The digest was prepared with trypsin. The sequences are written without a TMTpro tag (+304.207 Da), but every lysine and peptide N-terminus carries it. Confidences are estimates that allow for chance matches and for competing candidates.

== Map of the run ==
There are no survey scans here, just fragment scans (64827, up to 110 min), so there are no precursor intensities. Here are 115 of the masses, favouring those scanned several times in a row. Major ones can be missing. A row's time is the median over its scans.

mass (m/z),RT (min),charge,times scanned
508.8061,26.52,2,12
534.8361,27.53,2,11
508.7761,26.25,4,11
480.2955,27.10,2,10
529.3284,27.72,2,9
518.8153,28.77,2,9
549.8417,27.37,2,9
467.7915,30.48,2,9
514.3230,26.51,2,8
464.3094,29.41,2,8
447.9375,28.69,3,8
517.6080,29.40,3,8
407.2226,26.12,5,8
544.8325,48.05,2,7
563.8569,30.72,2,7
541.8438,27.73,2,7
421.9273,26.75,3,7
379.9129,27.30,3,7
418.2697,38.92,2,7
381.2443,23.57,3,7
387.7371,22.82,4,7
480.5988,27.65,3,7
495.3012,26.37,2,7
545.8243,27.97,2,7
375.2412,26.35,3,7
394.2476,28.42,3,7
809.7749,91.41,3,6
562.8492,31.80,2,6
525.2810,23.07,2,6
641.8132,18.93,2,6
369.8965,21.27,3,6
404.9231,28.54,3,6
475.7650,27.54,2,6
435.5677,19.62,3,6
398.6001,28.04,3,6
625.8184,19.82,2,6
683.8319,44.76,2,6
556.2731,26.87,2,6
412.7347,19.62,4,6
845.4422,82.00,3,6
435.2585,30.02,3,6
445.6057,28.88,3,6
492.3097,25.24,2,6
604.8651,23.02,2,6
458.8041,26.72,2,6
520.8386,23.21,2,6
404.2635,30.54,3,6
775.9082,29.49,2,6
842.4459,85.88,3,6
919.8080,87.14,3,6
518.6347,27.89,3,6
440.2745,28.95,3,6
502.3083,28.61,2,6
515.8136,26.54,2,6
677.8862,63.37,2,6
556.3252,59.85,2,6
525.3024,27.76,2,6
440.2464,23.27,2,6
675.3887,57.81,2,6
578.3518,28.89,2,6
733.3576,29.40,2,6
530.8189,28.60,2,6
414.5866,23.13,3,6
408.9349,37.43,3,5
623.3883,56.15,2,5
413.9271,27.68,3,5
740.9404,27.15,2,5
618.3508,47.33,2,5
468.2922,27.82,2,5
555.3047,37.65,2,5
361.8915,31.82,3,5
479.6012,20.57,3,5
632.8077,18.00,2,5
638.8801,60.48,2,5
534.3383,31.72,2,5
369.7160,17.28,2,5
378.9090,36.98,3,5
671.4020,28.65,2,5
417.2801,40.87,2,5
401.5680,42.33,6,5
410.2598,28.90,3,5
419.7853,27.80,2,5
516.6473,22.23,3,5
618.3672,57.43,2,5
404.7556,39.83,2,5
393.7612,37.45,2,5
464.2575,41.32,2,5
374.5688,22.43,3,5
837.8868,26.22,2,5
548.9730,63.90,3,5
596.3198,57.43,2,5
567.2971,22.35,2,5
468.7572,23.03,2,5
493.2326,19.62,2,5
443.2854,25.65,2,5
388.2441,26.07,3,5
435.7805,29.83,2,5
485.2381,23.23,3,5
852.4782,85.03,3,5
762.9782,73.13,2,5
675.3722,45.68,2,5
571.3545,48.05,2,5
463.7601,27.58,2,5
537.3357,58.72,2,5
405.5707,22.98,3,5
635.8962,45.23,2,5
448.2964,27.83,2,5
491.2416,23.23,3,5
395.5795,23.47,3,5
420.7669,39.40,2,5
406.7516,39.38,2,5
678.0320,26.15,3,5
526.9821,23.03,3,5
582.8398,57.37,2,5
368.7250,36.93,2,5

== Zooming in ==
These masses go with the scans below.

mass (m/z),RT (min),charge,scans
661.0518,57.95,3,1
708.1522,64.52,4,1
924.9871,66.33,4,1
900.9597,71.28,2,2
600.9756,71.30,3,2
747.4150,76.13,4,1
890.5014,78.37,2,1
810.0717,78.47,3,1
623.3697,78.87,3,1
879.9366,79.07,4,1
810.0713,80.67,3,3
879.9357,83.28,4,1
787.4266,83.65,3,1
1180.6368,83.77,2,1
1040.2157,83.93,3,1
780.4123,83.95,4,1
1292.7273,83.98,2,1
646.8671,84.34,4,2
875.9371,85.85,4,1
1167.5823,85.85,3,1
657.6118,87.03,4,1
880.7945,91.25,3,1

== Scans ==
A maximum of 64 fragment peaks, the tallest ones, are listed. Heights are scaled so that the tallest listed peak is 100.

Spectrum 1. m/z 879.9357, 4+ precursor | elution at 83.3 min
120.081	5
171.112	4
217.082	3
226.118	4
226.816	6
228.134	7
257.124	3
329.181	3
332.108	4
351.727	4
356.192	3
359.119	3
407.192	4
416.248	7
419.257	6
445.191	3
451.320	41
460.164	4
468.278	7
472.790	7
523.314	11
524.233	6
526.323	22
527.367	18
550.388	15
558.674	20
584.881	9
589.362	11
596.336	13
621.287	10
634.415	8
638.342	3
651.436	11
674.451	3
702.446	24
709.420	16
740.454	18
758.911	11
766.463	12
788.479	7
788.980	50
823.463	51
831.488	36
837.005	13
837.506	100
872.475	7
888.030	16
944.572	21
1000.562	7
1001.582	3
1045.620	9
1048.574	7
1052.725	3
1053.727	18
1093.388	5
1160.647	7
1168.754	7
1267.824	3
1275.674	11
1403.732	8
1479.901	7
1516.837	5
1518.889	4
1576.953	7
Assigned peaks: 451.320 y1+ +K; 550.388 y2+ +V; 651.436 y3+ +T; 766.463 y4+ +D; 837.506 y5+ +A; 419.257 y5++; 1000.562 y6+ +Y; 468.278 b1+ +Y; 596.336 b2+ +Q; 709.420 b3+ +L; 823.463 b4+ +N; 1048.574 b6+ +PQ; 634.415 y3-NH3+; 356.192 QLN internal; 120.081 imm. F
Proposed sequence: YQLNPQGM[Oxidation]DTSNMDVFVQQYADTVK
Estimated probability: 0.55
Other candidates: YQLNPQGMDTSNM[Oxidation]DVFVQQYADTVK (confidence 0.35)
Likely co-fragmented peptide: NLGIELTDDQLNITPPPDVNGLKK (4+), giving 589.362 b3+; 702.446 b4+; 831.488 b5+; 944.572 b6+; 1045.620 b7+; 1053.727 y4+; 1160.647 b8+; 1275.674 b9+; 1403.732 b10+

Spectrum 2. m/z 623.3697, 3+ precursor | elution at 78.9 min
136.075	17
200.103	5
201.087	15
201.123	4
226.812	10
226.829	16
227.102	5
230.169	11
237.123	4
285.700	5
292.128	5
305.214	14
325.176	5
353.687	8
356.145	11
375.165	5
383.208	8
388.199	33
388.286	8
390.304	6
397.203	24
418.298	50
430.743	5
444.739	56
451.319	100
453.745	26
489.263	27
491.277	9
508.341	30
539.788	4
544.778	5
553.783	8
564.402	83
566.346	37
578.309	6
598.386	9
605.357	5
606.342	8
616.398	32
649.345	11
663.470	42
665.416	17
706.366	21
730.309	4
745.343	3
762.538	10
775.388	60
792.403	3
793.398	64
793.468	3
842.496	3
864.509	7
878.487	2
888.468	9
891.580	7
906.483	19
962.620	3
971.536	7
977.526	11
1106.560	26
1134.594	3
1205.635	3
Assigned peaks: 451.319 y1+ +K; 564.402 y2+ +L; 663.470 y3+ +V; 762.538 y4+ +V; 891.580 y5+ +E; 962.620 y6+ +A; 491.277 b2+ +AD; 578.309 b3+ +S; 649.345 b4+ +A; 706.366 b5+ +G; 793.398 b6+ +S; 906.483 b7+ +L; 977.526 b8+ +A; 1106.560 b9+ +E; 1205.635 b10+ +V; 775.388 b6-H2O+; 888.468 b7-H2O+; 878.487 a7+; 201.087 AE internal; 201.123 SL internal; 305.214 tag ion
Proposed sequence: ADSAGSLAEVVLK
Estimated probability: 0.99
Likely co-fragmented peptide: LPTPEEYQTYVAQVDK (4+), giving 566.346 y2+; 616.398 b3+; 665.416 y3+; 793.468 y4+; 842.496 b5+; 864.509 y5+; 971.536 b6+; 1134.594 b7+

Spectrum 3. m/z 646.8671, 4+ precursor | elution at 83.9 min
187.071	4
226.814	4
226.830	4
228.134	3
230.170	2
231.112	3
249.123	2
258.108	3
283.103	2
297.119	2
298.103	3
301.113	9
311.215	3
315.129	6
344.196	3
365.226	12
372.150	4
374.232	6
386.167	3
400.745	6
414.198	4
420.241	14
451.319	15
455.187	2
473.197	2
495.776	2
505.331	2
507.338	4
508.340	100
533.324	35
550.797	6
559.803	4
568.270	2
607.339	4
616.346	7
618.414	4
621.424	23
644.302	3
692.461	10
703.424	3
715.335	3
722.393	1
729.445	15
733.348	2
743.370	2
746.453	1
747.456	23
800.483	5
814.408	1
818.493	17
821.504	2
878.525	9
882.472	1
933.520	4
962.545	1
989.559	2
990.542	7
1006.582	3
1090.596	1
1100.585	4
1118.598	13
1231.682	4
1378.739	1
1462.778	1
Assigned peaks: 451.319 y1+ +K; 508.340 y2+ +G; 621.424 y3+ +I; 311.215 y3++; 692.461 y4+ +A; 821.504 y5+ +E; 878.525 y6+ +G; 1006.582 y7+ +Q; 420.241 b1+ +D; 533.324 b2+ +L; 747.456 b4+ +LT; 818.493 b5+ +A; 933.520 b6+ +N[Deamidated]; 990.542 b7+ +G; 1118.598 b8+ +Q; 1231.682 b9+ +I; 1378.739 b10+ +F; 989.559 y7-NH3+; 729.445 b4-H2O+; 800.483 b5-H2O+; 1100.585 b8-H2O+; 1462.778 b11-NH3+; 505.331 a2+; 618.414 a3+; 962.545 a7+; 187.071 AN[Deamidated] internal; 228.134 VQ internal; 231.112 FT-H2O internal; 249.123 FT internal; 258.108 GEA internal; 297.119 QGE-H2O internal; 301.113 N[Deamidated]GQ internal; 315.129 QGE internal; 372.150 AN[Deamidated]GQ internal; 386.167 QGEA internal; 414.198 N[Deamidated]GQI internal
Proposed sequence: DLLTAN[Deamidated]GQIFTVQGEAIGK
Estimated probability: 0.99

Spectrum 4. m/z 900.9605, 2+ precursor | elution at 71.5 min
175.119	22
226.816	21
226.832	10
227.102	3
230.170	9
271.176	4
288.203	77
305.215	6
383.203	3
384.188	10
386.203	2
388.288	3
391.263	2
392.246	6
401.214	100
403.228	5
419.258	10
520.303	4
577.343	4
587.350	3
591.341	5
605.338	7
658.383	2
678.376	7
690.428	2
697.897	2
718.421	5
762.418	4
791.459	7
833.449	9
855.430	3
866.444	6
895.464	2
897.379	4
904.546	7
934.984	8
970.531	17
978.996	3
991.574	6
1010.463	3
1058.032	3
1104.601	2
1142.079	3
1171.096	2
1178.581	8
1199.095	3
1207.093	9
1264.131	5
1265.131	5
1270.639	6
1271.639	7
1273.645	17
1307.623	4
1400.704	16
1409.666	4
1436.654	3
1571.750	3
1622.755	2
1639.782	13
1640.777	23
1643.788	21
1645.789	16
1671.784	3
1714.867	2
Assigned peaks: 175.119 y1+ +R; 401.214 y3+ +PE; 897.379 y7+; 1010.463 y8+ +L; 1409.666 y12+; 392.246 b1+ +S; 520.303 b2+ +Q; 591.341 b3+ +A; 678.376 b4+ +S; 791.459 b5+ +L; 904.546 b6+ +L; 991.574 b7+ +S; 1400.704 b10+ +MYD; 383.203 y3-H2O+; 384.188 y3-NH3+; 1104.601 b8-H2O+; 305.215 tag ion
Proposed sequence: SQASLLSMYDPER
Estimated probability: 0.99

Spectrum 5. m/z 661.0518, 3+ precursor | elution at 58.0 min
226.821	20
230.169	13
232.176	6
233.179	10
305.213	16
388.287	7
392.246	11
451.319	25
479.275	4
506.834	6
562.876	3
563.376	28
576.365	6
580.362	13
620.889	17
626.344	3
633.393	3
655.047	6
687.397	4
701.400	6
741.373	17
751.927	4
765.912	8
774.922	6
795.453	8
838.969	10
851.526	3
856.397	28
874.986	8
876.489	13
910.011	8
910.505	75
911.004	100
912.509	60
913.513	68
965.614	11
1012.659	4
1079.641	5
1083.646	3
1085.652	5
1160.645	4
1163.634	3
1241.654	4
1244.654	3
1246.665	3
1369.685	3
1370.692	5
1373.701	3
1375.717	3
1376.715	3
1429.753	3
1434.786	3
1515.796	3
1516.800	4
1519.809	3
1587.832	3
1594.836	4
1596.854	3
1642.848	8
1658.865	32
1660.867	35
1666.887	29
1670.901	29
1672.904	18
Assigned peaks: 451.319 y1+ +K; 580.362 y2+ +E; 1012.659 y3+ +K; 506.834 y3++; 563.376 y4++ +L; 620.889 y5++ +D; 751.927 y7++ +FD; 795.453 y8++ +S; 392.246 b1+ +S; 479.275 b2+ +S; 626.344 b3+ +F; 741.373 b4+ +D; 856.397 b5+ +D; 701.400 b7++ +LK; 765.912 b8++ +E; 655.047 p-H2O+++; 305.213 tag ion
Proposed sequence: SSFDDLKEK
Estimated probability: 0.99

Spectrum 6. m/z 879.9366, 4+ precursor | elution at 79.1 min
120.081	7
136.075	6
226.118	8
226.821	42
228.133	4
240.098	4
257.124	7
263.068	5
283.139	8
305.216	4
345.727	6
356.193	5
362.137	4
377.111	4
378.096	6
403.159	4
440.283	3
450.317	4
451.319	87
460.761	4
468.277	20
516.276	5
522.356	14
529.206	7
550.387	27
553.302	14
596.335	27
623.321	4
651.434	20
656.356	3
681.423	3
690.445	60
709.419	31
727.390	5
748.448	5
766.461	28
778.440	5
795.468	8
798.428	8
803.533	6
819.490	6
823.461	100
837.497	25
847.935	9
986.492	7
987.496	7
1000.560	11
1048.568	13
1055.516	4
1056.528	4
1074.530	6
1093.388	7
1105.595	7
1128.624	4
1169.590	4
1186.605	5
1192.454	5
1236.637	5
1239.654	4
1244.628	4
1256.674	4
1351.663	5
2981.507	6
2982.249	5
Assigned peaks: 451.319 y1+ +K; 550.387 y2+ +V; 651.434 y3+ +T; 766.461 y4+ +D; 837.497 y5+ +A; 1000.560 y6+ +Y; 1128.624 y7+ +Q; 1256.674 y8+ +Q; 468.277 b1+ +Y; 596.335 b2+ +Q; 709.419 b3+ +L; 823.461 b4+ +N; 1048.568 b6+ +PQ; 1105.595 b7+ +G; 1236.637 b8+ +M; 1351.663 b9+ +D; 748.448 y4-H2O+; 819.490 y5-H2O+; 1239.654 y8-NH3+; 1074.530 y16-H2O++; 440.283 a1+; 681.423 a3+; 795.468 a4+; 226.118 PQ internal; 228.133 LN internal; 257.124 QQ internal; 263.068 M[Oxidation]D internal; 283.139 PQG internal; 356.193 QLN internal; 362.137 M[Oxidation]DV internal; 377.111 NM[Oxidation]D internal; 529.206 PQGMD internal; 120.081 imm. F; 136.075 imm. Y; 305.216 tag ion
Proposed sequence: YQLNPQGMDTSNM[Oxidation]DVFVQQYADTVK
Estimated probability: 0.98
Likely co-fragmented peptide: YSTAAGMSIGIDDM[Oxidation]VIPAAK (3+), giving 522.356 y2+; 656.356 b3+; 690.445 y4+; 727.390 b4+; 798.428 b5+; 803.533 y5+; 986.492 b7+; 1186.605 b9+

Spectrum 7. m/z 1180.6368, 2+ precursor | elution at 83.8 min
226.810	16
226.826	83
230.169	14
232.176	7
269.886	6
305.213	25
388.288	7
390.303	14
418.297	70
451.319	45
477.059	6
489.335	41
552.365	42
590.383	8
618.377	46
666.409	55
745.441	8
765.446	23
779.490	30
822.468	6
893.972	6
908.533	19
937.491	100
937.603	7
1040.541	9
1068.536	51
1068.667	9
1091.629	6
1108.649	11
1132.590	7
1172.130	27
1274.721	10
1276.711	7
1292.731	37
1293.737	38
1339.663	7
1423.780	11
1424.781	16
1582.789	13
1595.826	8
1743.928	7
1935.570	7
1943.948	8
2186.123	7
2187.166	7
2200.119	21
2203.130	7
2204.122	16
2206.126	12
Assigned peaks: 451.319 y1+ +K; 552.365 y2+ +T; 666.409 y3+ +N; 779.490 y4+ +I; 908.533 y5+ +E; 1108.649 y7+ +SL; 1292.731 y9+ +PS; 1423.780 y10+ +M; 1595.826 y12+ +GD; 418.297 b1+ +L; 489.335 b2+ +A; 618.377 b3+ +E; 765.446 b4+ +F; 822.468 b5+ +G; 937.491 b6+ +D; 1068.536 b7+ +M; 1339.663 b10+ +PSS; 1091.629 y7-NH3+; 1274.721 y9-H2O+; 390.303 a1+; 590.383 a3+; 1040.541 a7+; 1172.130 p-NH3++; 305.213 tag ion; 1293.737 y9+ isotope; 1424.781 y10+ isotope
Proposed sequence: LAEFGDMPSSLEINTK
Estimated probability: 0.99

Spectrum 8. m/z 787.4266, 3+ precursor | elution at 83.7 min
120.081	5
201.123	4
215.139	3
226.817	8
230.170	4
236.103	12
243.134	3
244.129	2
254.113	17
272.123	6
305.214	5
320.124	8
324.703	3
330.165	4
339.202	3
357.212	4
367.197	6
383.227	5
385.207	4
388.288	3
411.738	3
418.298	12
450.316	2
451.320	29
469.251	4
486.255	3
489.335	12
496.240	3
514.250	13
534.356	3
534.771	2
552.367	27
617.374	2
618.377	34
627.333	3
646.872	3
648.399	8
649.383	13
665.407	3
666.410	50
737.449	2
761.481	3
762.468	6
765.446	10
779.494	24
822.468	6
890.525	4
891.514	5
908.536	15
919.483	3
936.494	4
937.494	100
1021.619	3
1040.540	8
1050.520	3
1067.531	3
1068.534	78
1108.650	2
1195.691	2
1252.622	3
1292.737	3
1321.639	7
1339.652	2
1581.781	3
Same neutral mass as scan 7, at another charge and at about the same time. Recurring here: scan 7's b10+, y1+, y2+, y3+, y4+, y5+, y7+ and y9+.
Assigned peaks: 451.320 y1+ +K; 552.367 y2+ +T; 666.410 y3+ +N; 779.494 y4+ +I; 908.536 y5+ +E; 1021.619 y6+ +L; 1108.650 y7+ +S; 1195.691 y8+ +S; 1292.737 y9+ +P; 646.872 y9++; 418.298 b1+ +L; 489.335 b2+ +A; 618.377 b3+ +E; 765.446 b4+ +F; 822.468 b5+ +G; 937.494 b6+ +D; 1068.534 b7+ +M; 1252.622 b9+ +PS; 1339.652 b10+ +S; 1581.781 b12+ +LE; 534.356 y2-H2O+; 648.399 y3-H2O+; 649.383 y3-NH3+; 324.703 y3-H2O++; 761.481 y4-H2O+; 762.468 y4-NH3+; 890.525 y5-H2O+; 891.514 y5-NH3+; 919.483 b6-H2O+; 1050.520 b7-H2O+; 1321.639 b10-H2O+; 737.449 a4+; 1040.540 a7+; 201.123 SL internal; 215.139 LE-CO internal; 243.134 LE internal; 254.113 PSS-H2O internal; 272.123 PSS internal; 320.124 FGD internal; 330.165 SLE internal; 385.207 PSSL internal; 514.250 PSSLE internal; 627.333 PSSLEI internal; 120.081 imm. F; 305.214 tag ion
Proposed sequence: LAEFGDMPSSLEINTK
Estimated probability: 0.99

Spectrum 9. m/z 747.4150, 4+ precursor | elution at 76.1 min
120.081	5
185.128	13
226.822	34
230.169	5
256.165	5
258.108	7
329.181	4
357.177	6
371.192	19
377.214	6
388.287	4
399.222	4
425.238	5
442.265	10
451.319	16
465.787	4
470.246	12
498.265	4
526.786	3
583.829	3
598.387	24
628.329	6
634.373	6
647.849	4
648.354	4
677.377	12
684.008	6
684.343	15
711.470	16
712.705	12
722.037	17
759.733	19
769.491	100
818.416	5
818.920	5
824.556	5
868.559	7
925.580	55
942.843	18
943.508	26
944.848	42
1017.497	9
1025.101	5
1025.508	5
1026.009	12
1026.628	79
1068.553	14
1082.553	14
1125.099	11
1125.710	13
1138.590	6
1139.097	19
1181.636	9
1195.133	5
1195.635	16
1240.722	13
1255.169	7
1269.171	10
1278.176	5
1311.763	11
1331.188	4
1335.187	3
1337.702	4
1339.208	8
Assigned peaks: 451.319 y1+ +K; 598.387 y2+ +F; 711.470 y3+ +L; 824.556 y4+ +L; 377.214 b3++ +RYE; 470.246 b5++ +GE; 526.786 b6++ +I; 647.849 b8++ +IQ[Deamidated]; 1025.508 b15++; 684.008 b15+++; 1138.590 b17++ +IL; 1195.133 b18++ +L; 818.416 b11-NH3++; 120.081 imm. F; 648.354 b8++ isotope; 818.920 b11-NH3++ isotope; 1026.009 b15++ isotope
Proposed sequence: RYEGEIIQ[Deamidated]SDRPGENILLFK
Estimated probability: 0.70
Other candidates: RYEGEIIQSDRPGEN[Deamidated]ILLFK (confidence 0.15)

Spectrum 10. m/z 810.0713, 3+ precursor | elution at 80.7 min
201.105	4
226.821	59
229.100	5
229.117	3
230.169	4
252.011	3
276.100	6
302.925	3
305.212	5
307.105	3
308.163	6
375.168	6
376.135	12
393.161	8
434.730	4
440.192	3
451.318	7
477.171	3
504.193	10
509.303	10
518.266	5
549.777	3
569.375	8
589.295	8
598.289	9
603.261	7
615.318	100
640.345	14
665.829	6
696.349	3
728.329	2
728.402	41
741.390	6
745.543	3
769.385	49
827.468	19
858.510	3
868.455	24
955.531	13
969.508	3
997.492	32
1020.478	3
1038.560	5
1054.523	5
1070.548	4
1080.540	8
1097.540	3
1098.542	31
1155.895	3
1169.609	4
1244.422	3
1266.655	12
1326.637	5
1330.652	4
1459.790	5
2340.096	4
Assigned peaks: 518.266 y6+; 615.318 y7+ +P; 308.163 y7++; 728.402 y8+ +I; 827.468 y9+ +V; 955.531 y10+ +Q; 1330.652 y13+ +PMM[Oxidation]; 665.829 y13++; 509.303 b2+ +GF; 640.345 b3+ +M; 769.385 b4+ +E; 868.455 b5+ +V; 997.492 b6+ +E; 1098.542 b7+ +T; 1326.637 b9+ +PM; 598.289 y7-NH3+; 1038.560 y11-CH4SO+; 1169.609 y12-CH4SO+; 1266.655 y13-CH4SO+; 1080.540 b7-H2O+; 741.390 a4+; 1070.548 a7+; 201.105 PM-CO internal; 229.100 PM internal; 229.117 EV internal; 276.100 M[Oxidation]Q internal; 375.168 M[Oxidation]QV internal; 376.135 PMM[Oxidation] internal; 504.193 PMM[Oxidation]Q internal; 603.261 PMM[Oxidation]QV internal; 305.212 tag ion
Proposed sequence: GFMEVETPMM[Oxidation]QVIPGGASAR
Estimated probability: 0.90

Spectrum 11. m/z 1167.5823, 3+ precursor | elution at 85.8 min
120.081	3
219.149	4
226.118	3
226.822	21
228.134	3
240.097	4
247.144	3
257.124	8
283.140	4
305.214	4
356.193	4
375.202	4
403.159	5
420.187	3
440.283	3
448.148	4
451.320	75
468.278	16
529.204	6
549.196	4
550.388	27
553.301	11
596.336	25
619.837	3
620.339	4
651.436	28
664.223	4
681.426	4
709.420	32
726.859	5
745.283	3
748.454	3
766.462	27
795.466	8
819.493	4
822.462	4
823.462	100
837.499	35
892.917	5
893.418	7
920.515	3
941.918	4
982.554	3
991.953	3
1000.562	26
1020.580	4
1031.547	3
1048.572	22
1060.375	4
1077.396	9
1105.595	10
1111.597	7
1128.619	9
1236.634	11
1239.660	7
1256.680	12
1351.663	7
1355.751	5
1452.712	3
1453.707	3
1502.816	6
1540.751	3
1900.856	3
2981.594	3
Against scan 6, the neutral mass is about 15.99 Da lighter. Shared peaks include scan 6's y1+, y2+, y3+, y4+, y5+, y6+, y7+ and y8+.
Assigned peaks: 451.320 y1+ +K; 550.388 y2+ +V; 651.436 y3+ +T; 766.462 y4+ +D; 837.499 y5+ +A; 1000.562 y6+ +Y; 1128.619 y7+ +Q; 1256.680 y8+ +Q; 1355.751 y9+ +V; 1502.816 y10+ +F; 468.278 b1+ +Y; 596.336 b2+ +Q; 709.420 b3+ +L; 823.462 b4+ +N; 920.515 b5+ +P; 1048.572 b6+ +Q; 1105.595 b7+ +G; 1236.634 b8+ +M; 1351.663 b9+ +D; 1452.712 b10+ +T; 748.454 y4-H2O+; 819.493 y5-H2O+; 982.554 y6-H2O+; 1111.597 y7-NH3+; 1239.660 y8-NH3+; 619.837 y8-H2O++; 1031.547 b6-NH3+; 440.283 a1+; 681.426 a3+; 795.466 a4+; 1020.580 a6+; 219.149 VF-CO internal; 226.118 PQ internal; 228.134 LN internal; 247.144 VF internal; 257.124 QQ internal; 283.140 PQG internal; 356.193 QLN internal; 375.202 FVQ internal; 420.187 QQY internal; 448.148 SNMD internal; 529.204 PQGMD internal; 120.081 imm. F; 305.214 tag ion; 620.339 y8-H2O++ isotope; 1453.707 b10+ isotope
Proposed sequence: YQLNPQGMDTSNMDVFVQQYADTVK
Estimated probability: 0.99

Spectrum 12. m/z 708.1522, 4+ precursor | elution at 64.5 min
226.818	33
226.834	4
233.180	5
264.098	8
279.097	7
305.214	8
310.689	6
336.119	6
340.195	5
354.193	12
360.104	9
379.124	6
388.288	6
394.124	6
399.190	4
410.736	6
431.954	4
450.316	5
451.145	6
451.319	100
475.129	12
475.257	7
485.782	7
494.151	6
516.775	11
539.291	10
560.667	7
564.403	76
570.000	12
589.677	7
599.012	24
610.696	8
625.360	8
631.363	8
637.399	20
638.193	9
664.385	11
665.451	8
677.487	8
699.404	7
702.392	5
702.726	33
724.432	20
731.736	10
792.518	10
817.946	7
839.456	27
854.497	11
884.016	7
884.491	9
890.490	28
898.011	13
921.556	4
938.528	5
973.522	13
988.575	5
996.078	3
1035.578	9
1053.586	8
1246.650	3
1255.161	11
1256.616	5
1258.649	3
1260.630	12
Assigned peaks: 451.319 y1+ +K; 637.399 y2+ +W; 724.432 y3+ +S; 839.456 y4+ +D; 938.528 y5+ +V; 1035.578 y6+ +P; 854.497 b9++; 570.000 b9+++; 898.011 b10++ +S; 599.012 b10+++; 631.363 b11+++ +P; 996.078 b12++ +V; 664.385 b12+++; 1053.586 b13++ +D; 702.726 b13+++; 731.736 b14+++ +S; 310.689 y2-NH3++; 399.190 SPVD internal; 305.214 tag ion
Proposed sequence: SRIDKLEQESPVDSWK
Estimated probability: 0.90

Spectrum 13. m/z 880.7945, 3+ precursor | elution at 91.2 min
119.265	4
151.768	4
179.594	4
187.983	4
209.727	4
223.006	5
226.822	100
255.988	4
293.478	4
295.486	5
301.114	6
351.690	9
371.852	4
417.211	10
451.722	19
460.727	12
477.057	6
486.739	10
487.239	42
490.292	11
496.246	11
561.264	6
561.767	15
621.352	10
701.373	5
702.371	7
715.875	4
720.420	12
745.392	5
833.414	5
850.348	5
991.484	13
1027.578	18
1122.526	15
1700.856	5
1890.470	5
Assigned peaks: no assignments
Proposed sequence: unknown

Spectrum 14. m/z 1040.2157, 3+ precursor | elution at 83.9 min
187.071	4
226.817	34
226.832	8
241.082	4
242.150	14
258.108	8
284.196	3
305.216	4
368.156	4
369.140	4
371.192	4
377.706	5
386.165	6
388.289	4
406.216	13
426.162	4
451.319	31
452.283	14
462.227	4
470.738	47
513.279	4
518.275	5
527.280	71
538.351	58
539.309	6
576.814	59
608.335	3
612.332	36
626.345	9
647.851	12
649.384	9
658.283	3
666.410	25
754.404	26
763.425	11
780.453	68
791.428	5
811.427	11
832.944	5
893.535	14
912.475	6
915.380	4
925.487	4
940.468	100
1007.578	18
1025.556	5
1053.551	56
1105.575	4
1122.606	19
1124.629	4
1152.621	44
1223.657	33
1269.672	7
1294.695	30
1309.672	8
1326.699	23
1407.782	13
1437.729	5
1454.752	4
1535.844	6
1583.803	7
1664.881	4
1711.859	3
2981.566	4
Assigned peaks: 451.319 y1+ +K; 538.351 y2+ +S; 666.410 y3+ +Q; 780.453 y4+ +N; 893.535 y5+ +I; 1007.578 y6+ +N; 1122.606 y7+ +D; 1269.672 y8+ +F; 1326.699 y9+ +G; 1454.752 y10+ +Q; 1583.803 y11+ +E; 1711.859 y12+ +Q; 452.283 b1+ +F; 539.309 b2+ +S; 626.345 b3+ +S; 754.404 b4+ +Q; 811.427 b5+ +G; 940.468 b6+ +E; 1053.551 b7+ +I; 1152.621 b8+ +V; 1223.657 b9+ +A; 1294.695 b10+ +A; 1407.782 b11+ +L; 1535.844 b12+ +Q; 1664.881 b13+ +E; 649.384 y3-NH3+; 763.425 y4-NH3+; 1105.575 y7-NH3+; 1309.672 y9-NH3+; 1437.729 y10-NH3+; 608.335 b3-H2O+; 912.475 a6+; 1025.556 a7+; 1124.629 a8+; 187.071 GE internal; 242.150 LQ internal; 258.108 QE internal; 284.196 IVA internal; 368.156 QEQ-H2O internal; 371.192 LQE internal; 386.165 QEQ internal; 305.216 tag ion
Proposed sequence: FSSQGEIVAALQEQGFDNINQSK
Estimated probability: 0.99

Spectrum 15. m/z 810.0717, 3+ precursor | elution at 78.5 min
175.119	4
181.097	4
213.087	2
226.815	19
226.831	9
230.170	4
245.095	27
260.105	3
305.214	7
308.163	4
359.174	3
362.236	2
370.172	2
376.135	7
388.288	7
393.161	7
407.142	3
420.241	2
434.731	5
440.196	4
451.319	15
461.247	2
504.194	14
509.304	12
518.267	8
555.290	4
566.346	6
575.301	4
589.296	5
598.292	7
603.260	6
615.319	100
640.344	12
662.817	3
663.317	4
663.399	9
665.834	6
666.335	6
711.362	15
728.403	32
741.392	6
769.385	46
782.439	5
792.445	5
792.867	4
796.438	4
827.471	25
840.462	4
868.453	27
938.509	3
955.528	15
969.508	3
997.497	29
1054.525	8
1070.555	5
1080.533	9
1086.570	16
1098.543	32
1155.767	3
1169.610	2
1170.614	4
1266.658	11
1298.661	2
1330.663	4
The same precursor as scan 10, but 2 min earlier. A modification may sit on another residue here, which would move the fragments between the two sites. Recurring here: scan 10's y6+, y7+, y7++, y8+, y9+, y10+, y13+ and y13++.
Assigned peaks: 175.119 y1+ +R; 461.247 y5+; 518.267 y6+ +G; 615.319 y7+ +P; 308.163 y7++; 728.403 y8+ +I; 827.471 y9+ +V; 955.528 y10+ +Q; 1086.570 y11+ +M; 1330.663 y13+ +P[Oxidation]M; 665.834 y13++; 362.236 b1+ +G; 509.304 b2+ +F; 640.344 b3+ +M; 769.385 b4+ +E; 868.453 b5+ +V; 997.497 b6+ +E; 1098.543 b7+ +T; 598.292 y7-NH3+; 938.509 y10-NH3+; 1080.533 b7-H2O+; 741.392 a4+; 840.462 a5+; 969.508 a6+; 1070.555 a7+; 245.095 P[Oxidation]M internal; 260.105 MQ internal; 359.174 MQV internal; 370.172 PGGAS internal; 376.135 P[Oxidation]MM internal; 504.194 P[Oxidation]MMQ internal; 603.260 P[Oxidation]MMQV internal; 305.214 tag ion; 666.335 y13++ isotope
Proposed sequence: GFMEVETP[Oxidation]MMQVIPGGASAR
Estimated probability: 0.65
Other candidates: GFMEVETPM[Oxidation]MQVIPGGASAR (confidence 0.35)

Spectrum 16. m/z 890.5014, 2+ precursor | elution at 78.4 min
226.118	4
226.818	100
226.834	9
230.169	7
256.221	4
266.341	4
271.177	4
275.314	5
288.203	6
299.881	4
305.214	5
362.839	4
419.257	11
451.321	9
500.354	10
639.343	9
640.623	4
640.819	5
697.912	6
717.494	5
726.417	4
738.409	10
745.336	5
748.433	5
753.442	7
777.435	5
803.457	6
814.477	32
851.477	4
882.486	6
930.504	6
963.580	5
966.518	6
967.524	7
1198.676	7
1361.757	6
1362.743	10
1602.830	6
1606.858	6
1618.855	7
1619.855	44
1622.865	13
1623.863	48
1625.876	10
Assigned peaks: 288.203 y2+ +LR; 500.354 y4+ +LV; 814.477 y7+ +ANE; 1198.676 y11+; 419.257 b1+ +N; 639.343 b3+ +YG; 738.409 b4+ +V; 966.518 b6+ +LD; 271.177 y2-NH3+; 726.417 y6-NH3+; 305.214 tag ion; 967.524 b6+ isotope
Proposed sequence: NYGVLDANELVLR
Estimated probability: 0.99

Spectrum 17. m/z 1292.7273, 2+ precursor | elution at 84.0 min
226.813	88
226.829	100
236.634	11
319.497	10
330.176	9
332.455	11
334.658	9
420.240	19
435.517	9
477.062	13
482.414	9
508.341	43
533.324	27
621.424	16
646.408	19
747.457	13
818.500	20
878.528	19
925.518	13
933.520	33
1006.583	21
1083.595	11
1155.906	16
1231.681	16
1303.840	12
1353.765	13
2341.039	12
The same neutral mass as scan 3, in a different charge state and at about the same time. Shared peaks include that scan's b4+, b5+, b6+, b9+, y2+, y3+, y6+ and y7+.
Assigned peaks: 508.341 y2+ +GK; 621.424 y3+ +I; 878.528 y6+ +GEA; 1006.583 y7+ +Q; 1353.765 y10+ +FTV; 420.240 b1+ +D; 533.324 b2+ +L; 646.408 b3+ +L; 747.457 b4+ +T; 818.500 b5+ +A; 933.520 b6+ +N[Deamidated]; 1231.681 b9+ +GQI
Proposed sequence: DLLTAN[Deamidated]GQIFTVQGEAIGK
Estimated probability: 0.90

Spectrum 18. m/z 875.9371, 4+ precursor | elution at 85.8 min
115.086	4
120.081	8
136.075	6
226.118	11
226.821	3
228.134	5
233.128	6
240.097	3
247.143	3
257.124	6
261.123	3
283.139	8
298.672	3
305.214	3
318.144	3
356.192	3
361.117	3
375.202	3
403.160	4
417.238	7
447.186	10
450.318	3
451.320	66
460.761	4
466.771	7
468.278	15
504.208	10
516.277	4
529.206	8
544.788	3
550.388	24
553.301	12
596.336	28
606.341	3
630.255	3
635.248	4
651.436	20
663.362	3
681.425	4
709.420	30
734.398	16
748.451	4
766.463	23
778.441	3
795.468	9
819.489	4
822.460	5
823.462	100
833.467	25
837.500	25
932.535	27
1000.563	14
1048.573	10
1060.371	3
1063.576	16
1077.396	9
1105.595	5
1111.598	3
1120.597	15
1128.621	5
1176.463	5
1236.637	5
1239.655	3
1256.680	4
Same neutral mass as scan 11, at another charge and at about the same time. Shared peaks include scan 11's y1+, y2+, y3+, y4+, y5+, y6+, y7+ and y8+.
Assigned peaks: 451.320 y1+ +K; 550.388 y2+ +V; 651.436 y3+ +T; 766.463 y4+ +D; 837.500 y5+ +A; 1000.563 y6+ +Y; 1128.621 y7+ +Q; 1256.680 y8+ +Q; 468.278 b1+ +Y; 596.336 b2+ +Q; 709.420 b3+ +L; 823.462 b4+ +N; 1048.573 b6+ +PQ; 1105.595 b7+ +G; 1236.637 b8+ +M; 748.451 y4-H2O+; 819.489 y5-H2O+; 1111.598 y7-NH3+; 1239.655 y8-NH3+; 681.425 a3+; 795.468 a4+; 226.118 PQ internal; 228.134 LN internal; 247.143 VF internal; 257.124 QQ internal; 283.139 PQG internal; 356.192 QLN internal; 361.117 NMD internal; 375.202 FVQ internal; 529.206 PQGMD internal; 630.255 PQGMDT internal; 120.081 imm. F; 136.075 imm. Y; 305.214 tag ion
Proposed sequence: YQLNPQGMDTSNMDVFVQQYADTVK
Estimated probability: 0.99

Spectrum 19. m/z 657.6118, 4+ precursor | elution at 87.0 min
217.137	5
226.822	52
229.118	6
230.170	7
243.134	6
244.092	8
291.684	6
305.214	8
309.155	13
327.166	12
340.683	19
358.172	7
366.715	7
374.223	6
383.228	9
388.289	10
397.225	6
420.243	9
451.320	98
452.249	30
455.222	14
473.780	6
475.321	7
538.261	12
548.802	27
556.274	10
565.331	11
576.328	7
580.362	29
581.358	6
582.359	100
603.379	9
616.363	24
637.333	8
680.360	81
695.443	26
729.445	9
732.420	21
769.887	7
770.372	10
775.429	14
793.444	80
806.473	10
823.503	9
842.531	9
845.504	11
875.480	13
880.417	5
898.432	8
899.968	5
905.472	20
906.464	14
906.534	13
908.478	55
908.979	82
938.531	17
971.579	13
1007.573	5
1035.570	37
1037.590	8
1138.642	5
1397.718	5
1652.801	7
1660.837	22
Assigned peaks: 451.320 y1+ +K; 582.359 y2+ +M; 291.684 y2++; 695.443 y3+ +L; 823.503 y4+ +Q; 938.531 y5+ +D; 1037.590 y6+ +V; 1138.642 y7+ +T; 452.249 b1+ +M[Oxidation]; 565.331 b2+ +L; 680.360 b3+ +D; 793.444 b4+ +I; 906.534 b5+ +L; 1035.570 b6+ +E; 806.473 y4-NH3+; 616.363 b3-CH4SO+; 729.445 b4-CH4SO+; 775.429 b4-H2O+; 842.531 b5-CH4SO+; 1007.573 a6+; 229.118 LD internal; 243.134 LE internal; 244.092 DQ internal; 309.155 PTQ-H2O internal; 327.166 PTQ internal; 358.172 TQQ internal; 455.222 PTQQ internal; 556.274 PTQQT internal; 305.214 tag ion
Proposed sequence: M[Oxidation]LDILEPTQQTVDQLMK
Estimated probability: 0.99

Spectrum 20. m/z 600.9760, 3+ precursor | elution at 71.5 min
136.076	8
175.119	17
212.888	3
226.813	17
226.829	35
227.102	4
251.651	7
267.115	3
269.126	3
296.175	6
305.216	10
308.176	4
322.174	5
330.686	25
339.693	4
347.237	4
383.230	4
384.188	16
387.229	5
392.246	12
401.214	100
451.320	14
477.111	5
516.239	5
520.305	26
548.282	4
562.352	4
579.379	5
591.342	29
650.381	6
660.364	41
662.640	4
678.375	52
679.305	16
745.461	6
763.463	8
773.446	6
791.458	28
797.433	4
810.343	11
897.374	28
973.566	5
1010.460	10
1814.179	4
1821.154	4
The same neutral mass as scan 4, in a different charge state and at about the same time. Shared peaks include that scan's b2+, b3+, b4+, b5+, y1+, y3+, y7+ and y8+.
Assigned peaks: 175.119 y1+ +R; 401.214 y3+ +PE; 516.239 y4+ +D; 679.305 y5+ +Y; 810.343 y6+ +M; 897.374 y7+ +S; 1010.460 y8+ +L; 392.246 b1+ +S; 520.305 b2+ +Q; 591.342 b3+ +A; 678.375 b4+ +S; 791.458 b5+ +L; 384.188 y3-NH3+; 660.364 b4-H2O+; 773.446 b5-H2O+; 973.566 b7-H2O+; 650.381 a4+; 763.463 a5+; 227.102 PE internal; 136.076 imm. Y; 305.216 tag ion
Proposed sequence: SQASLLSMYDPER
Estimated probability: 0.99

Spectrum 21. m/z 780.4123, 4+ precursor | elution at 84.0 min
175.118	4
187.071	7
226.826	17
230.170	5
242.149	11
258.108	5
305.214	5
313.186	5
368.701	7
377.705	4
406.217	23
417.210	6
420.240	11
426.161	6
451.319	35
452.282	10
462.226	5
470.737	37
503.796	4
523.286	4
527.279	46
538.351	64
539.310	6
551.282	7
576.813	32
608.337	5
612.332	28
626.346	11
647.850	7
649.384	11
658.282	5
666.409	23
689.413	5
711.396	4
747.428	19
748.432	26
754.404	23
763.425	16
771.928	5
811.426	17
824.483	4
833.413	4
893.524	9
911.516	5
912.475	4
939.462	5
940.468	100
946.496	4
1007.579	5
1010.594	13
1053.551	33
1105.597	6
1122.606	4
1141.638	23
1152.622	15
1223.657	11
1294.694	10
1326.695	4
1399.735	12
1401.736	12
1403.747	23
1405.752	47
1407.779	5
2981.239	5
The same neutral mass as scan 14, at another charge and at about the same time. Shared peaks include that scan's b10+, b11+, y1+, y2+, y3+, y6+, y7+ and y9+.
Assigned peaks: 451.319 y1+ +K; 538.351 y2+ +S; 666.409 y3+ +Q; 1007.579 y6+ +NIN; 1122.606 y7+ +D; 1326.695 y9+ +GF; 452.282 b1+ +F; 539.310 b2+ +S; 626.346 b3+ +S; 754.404 b4+ +Q; 811.426 b5+ +G; 940.468 b6+ +E; 1053.551 b7+ +I; 1152.622 b8+ +V; 1223.657 b9+ +A; 1294.694 b10+ +A; 1407.779 b11+ +L; 649.384 y3-NH3+; 763.425 y4-NH3+; 608.337 b3-H2O+; 912.475 a6+; 187.071 GE internal; 242.149 LQ internal; 258.108 QE internal; 313.186 ALQ internal; 305.214 tag ion
Proposed sequence: FSSQGEIVAALQEQGFDNINQSK
Estimated probability: 0.99

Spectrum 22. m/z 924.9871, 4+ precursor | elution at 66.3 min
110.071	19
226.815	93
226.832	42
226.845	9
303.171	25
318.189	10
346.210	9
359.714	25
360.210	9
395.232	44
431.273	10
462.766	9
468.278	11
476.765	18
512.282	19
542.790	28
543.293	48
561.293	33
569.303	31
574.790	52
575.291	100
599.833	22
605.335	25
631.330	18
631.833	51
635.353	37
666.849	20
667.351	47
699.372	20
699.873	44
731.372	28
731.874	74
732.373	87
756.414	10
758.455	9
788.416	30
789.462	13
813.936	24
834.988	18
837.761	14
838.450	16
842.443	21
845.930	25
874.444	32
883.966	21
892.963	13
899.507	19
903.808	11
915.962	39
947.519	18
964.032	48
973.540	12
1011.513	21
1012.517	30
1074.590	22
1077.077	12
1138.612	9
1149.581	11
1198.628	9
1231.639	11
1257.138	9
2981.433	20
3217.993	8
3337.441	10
Assigned peaks: 468.278 b1+ +Y; 605.335 b2+ +H; 303.171 b2++; 359.714 b3++ +L; 789.462 b4+ +A; 395.232 b4++; 476.765 b5++ +Y; 512.282 b6++ +A; 569.303 b7++ +N; 834.988 b9++ +VK; 899.507 b10++ +E; 964.032 b11++ +E; 1077.077 b13++ +PE; 1198.628 b16++ +AGD; 837.761 b17+++ +D; 110.071 imm. H
Proposed sequence: YHLAYANVKEEPEAGDDITSQEIVLGAR
Estimated probability: 0.90

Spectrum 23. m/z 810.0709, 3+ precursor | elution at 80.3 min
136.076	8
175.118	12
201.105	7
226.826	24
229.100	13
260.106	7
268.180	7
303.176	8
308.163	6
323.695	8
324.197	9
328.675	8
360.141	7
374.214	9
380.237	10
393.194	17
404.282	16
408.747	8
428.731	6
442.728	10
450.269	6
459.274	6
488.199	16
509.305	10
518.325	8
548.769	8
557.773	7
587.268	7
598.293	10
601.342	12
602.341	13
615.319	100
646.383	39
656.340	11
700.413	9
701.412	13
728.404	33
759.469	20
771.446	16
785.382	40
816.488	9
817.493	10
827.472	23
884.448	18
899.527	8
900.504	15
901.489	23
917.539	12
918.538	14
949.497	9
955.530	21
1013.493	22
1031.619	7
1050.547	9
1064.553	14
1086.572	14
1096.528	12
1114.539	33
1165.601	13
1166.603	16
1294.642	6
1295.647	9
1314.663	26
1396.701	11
Same precursor as scan 10 and at about the same time. A modification may sit on another residue here, which would move the fragments between the two sites. Recurring here: that scan's b2+, y7+, y7++, y8+, y9+ and y10+.
Assigned peaks: 175.118 y1+ +R; 615.319 y7+; 308.163 y7++; 728.404 y8+ +I; 827.472 y9+ +V; 955.530 y10+ +Q; 1086.572 y11+ +M; 1314.663 y13+ +PM; 509.305 b2+ +GF; 656.340 b3+ +M[Oxidation]; 785.382 b4+ +E; 884.448 b5+ +V; 1013.493 b6+ +E; 1114.539 b7+ +T; 598.293 y7-NH3+; 949.497 b6-CH4SO+; 1050.547 b7-CH4SO+; 1096.528 b7-H2O+; 201.105 PM-CO internal; 229.100 PM internal; 260.106 MQ internal; 360.141 PMM internal; 488.199 PMMQ internal; 587.268 PMMQV internal
Proposed sequence: GFM[Oxidation]EVETPMMQVIPGGASAR
Estimated probability: 0.99

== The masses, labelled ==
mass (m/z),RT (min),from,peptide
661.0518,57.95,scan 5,SSFDDLKEK
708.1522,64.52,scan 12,SRIDKLEQESPVDSWK
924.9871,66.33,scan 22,YHLAYANVKEEPEAGDDITSQEIVLGAR
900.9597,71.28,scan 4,SQASLLSMYDPER
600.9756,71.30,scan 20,SQASLLSMYDPER
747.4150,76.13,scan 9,RYEGEIIQ[Deamidated]SDRPGENILLFK (site uncertain)
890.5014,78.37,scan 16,NYGVLDANELVLR
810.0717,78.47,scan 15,GFMEVETP[Oxidation]MMQVIPGGASAR (site uncertain)
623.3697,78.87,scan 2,ADSAGSLAEVVLK
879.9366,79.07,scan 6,YQLNPQGMDTSNM[Oxidation]DVFVQQYADTVK
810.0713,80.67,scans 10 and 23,GFM[Oxidation]EVETPMMQVIPGGASAR
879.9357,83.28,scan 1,YQLNPQGM[Oxidation]DTSNMDVFVQQYADTVK (site uncertain)
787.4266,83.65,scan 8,LAEFGDMPSSLEINTK
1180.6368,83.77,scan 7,LAEFGDMPSSLEINTK
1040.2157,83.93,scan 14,FSSQGEIVAALQEQGFDNINQSK
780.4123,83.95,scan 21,FSSQGEIVAALQEQGFDNINQSK
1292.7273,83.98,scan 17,DLLTAN[Deamidated]GQIFTVQGEAIGK
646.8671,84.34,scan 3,DLLTAN[Deamidated]GQIFTVQGEAIGK
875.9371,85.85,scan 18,YQLNPQGMDTSNMDVFVQQYADTVK
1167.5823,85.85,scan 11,YQLNPQGMDTSNMDVFVQQYADTVK
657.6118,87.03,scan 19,M[Oxidation]LDILEPTQQTVDQLMK
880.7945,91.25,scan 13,not assigned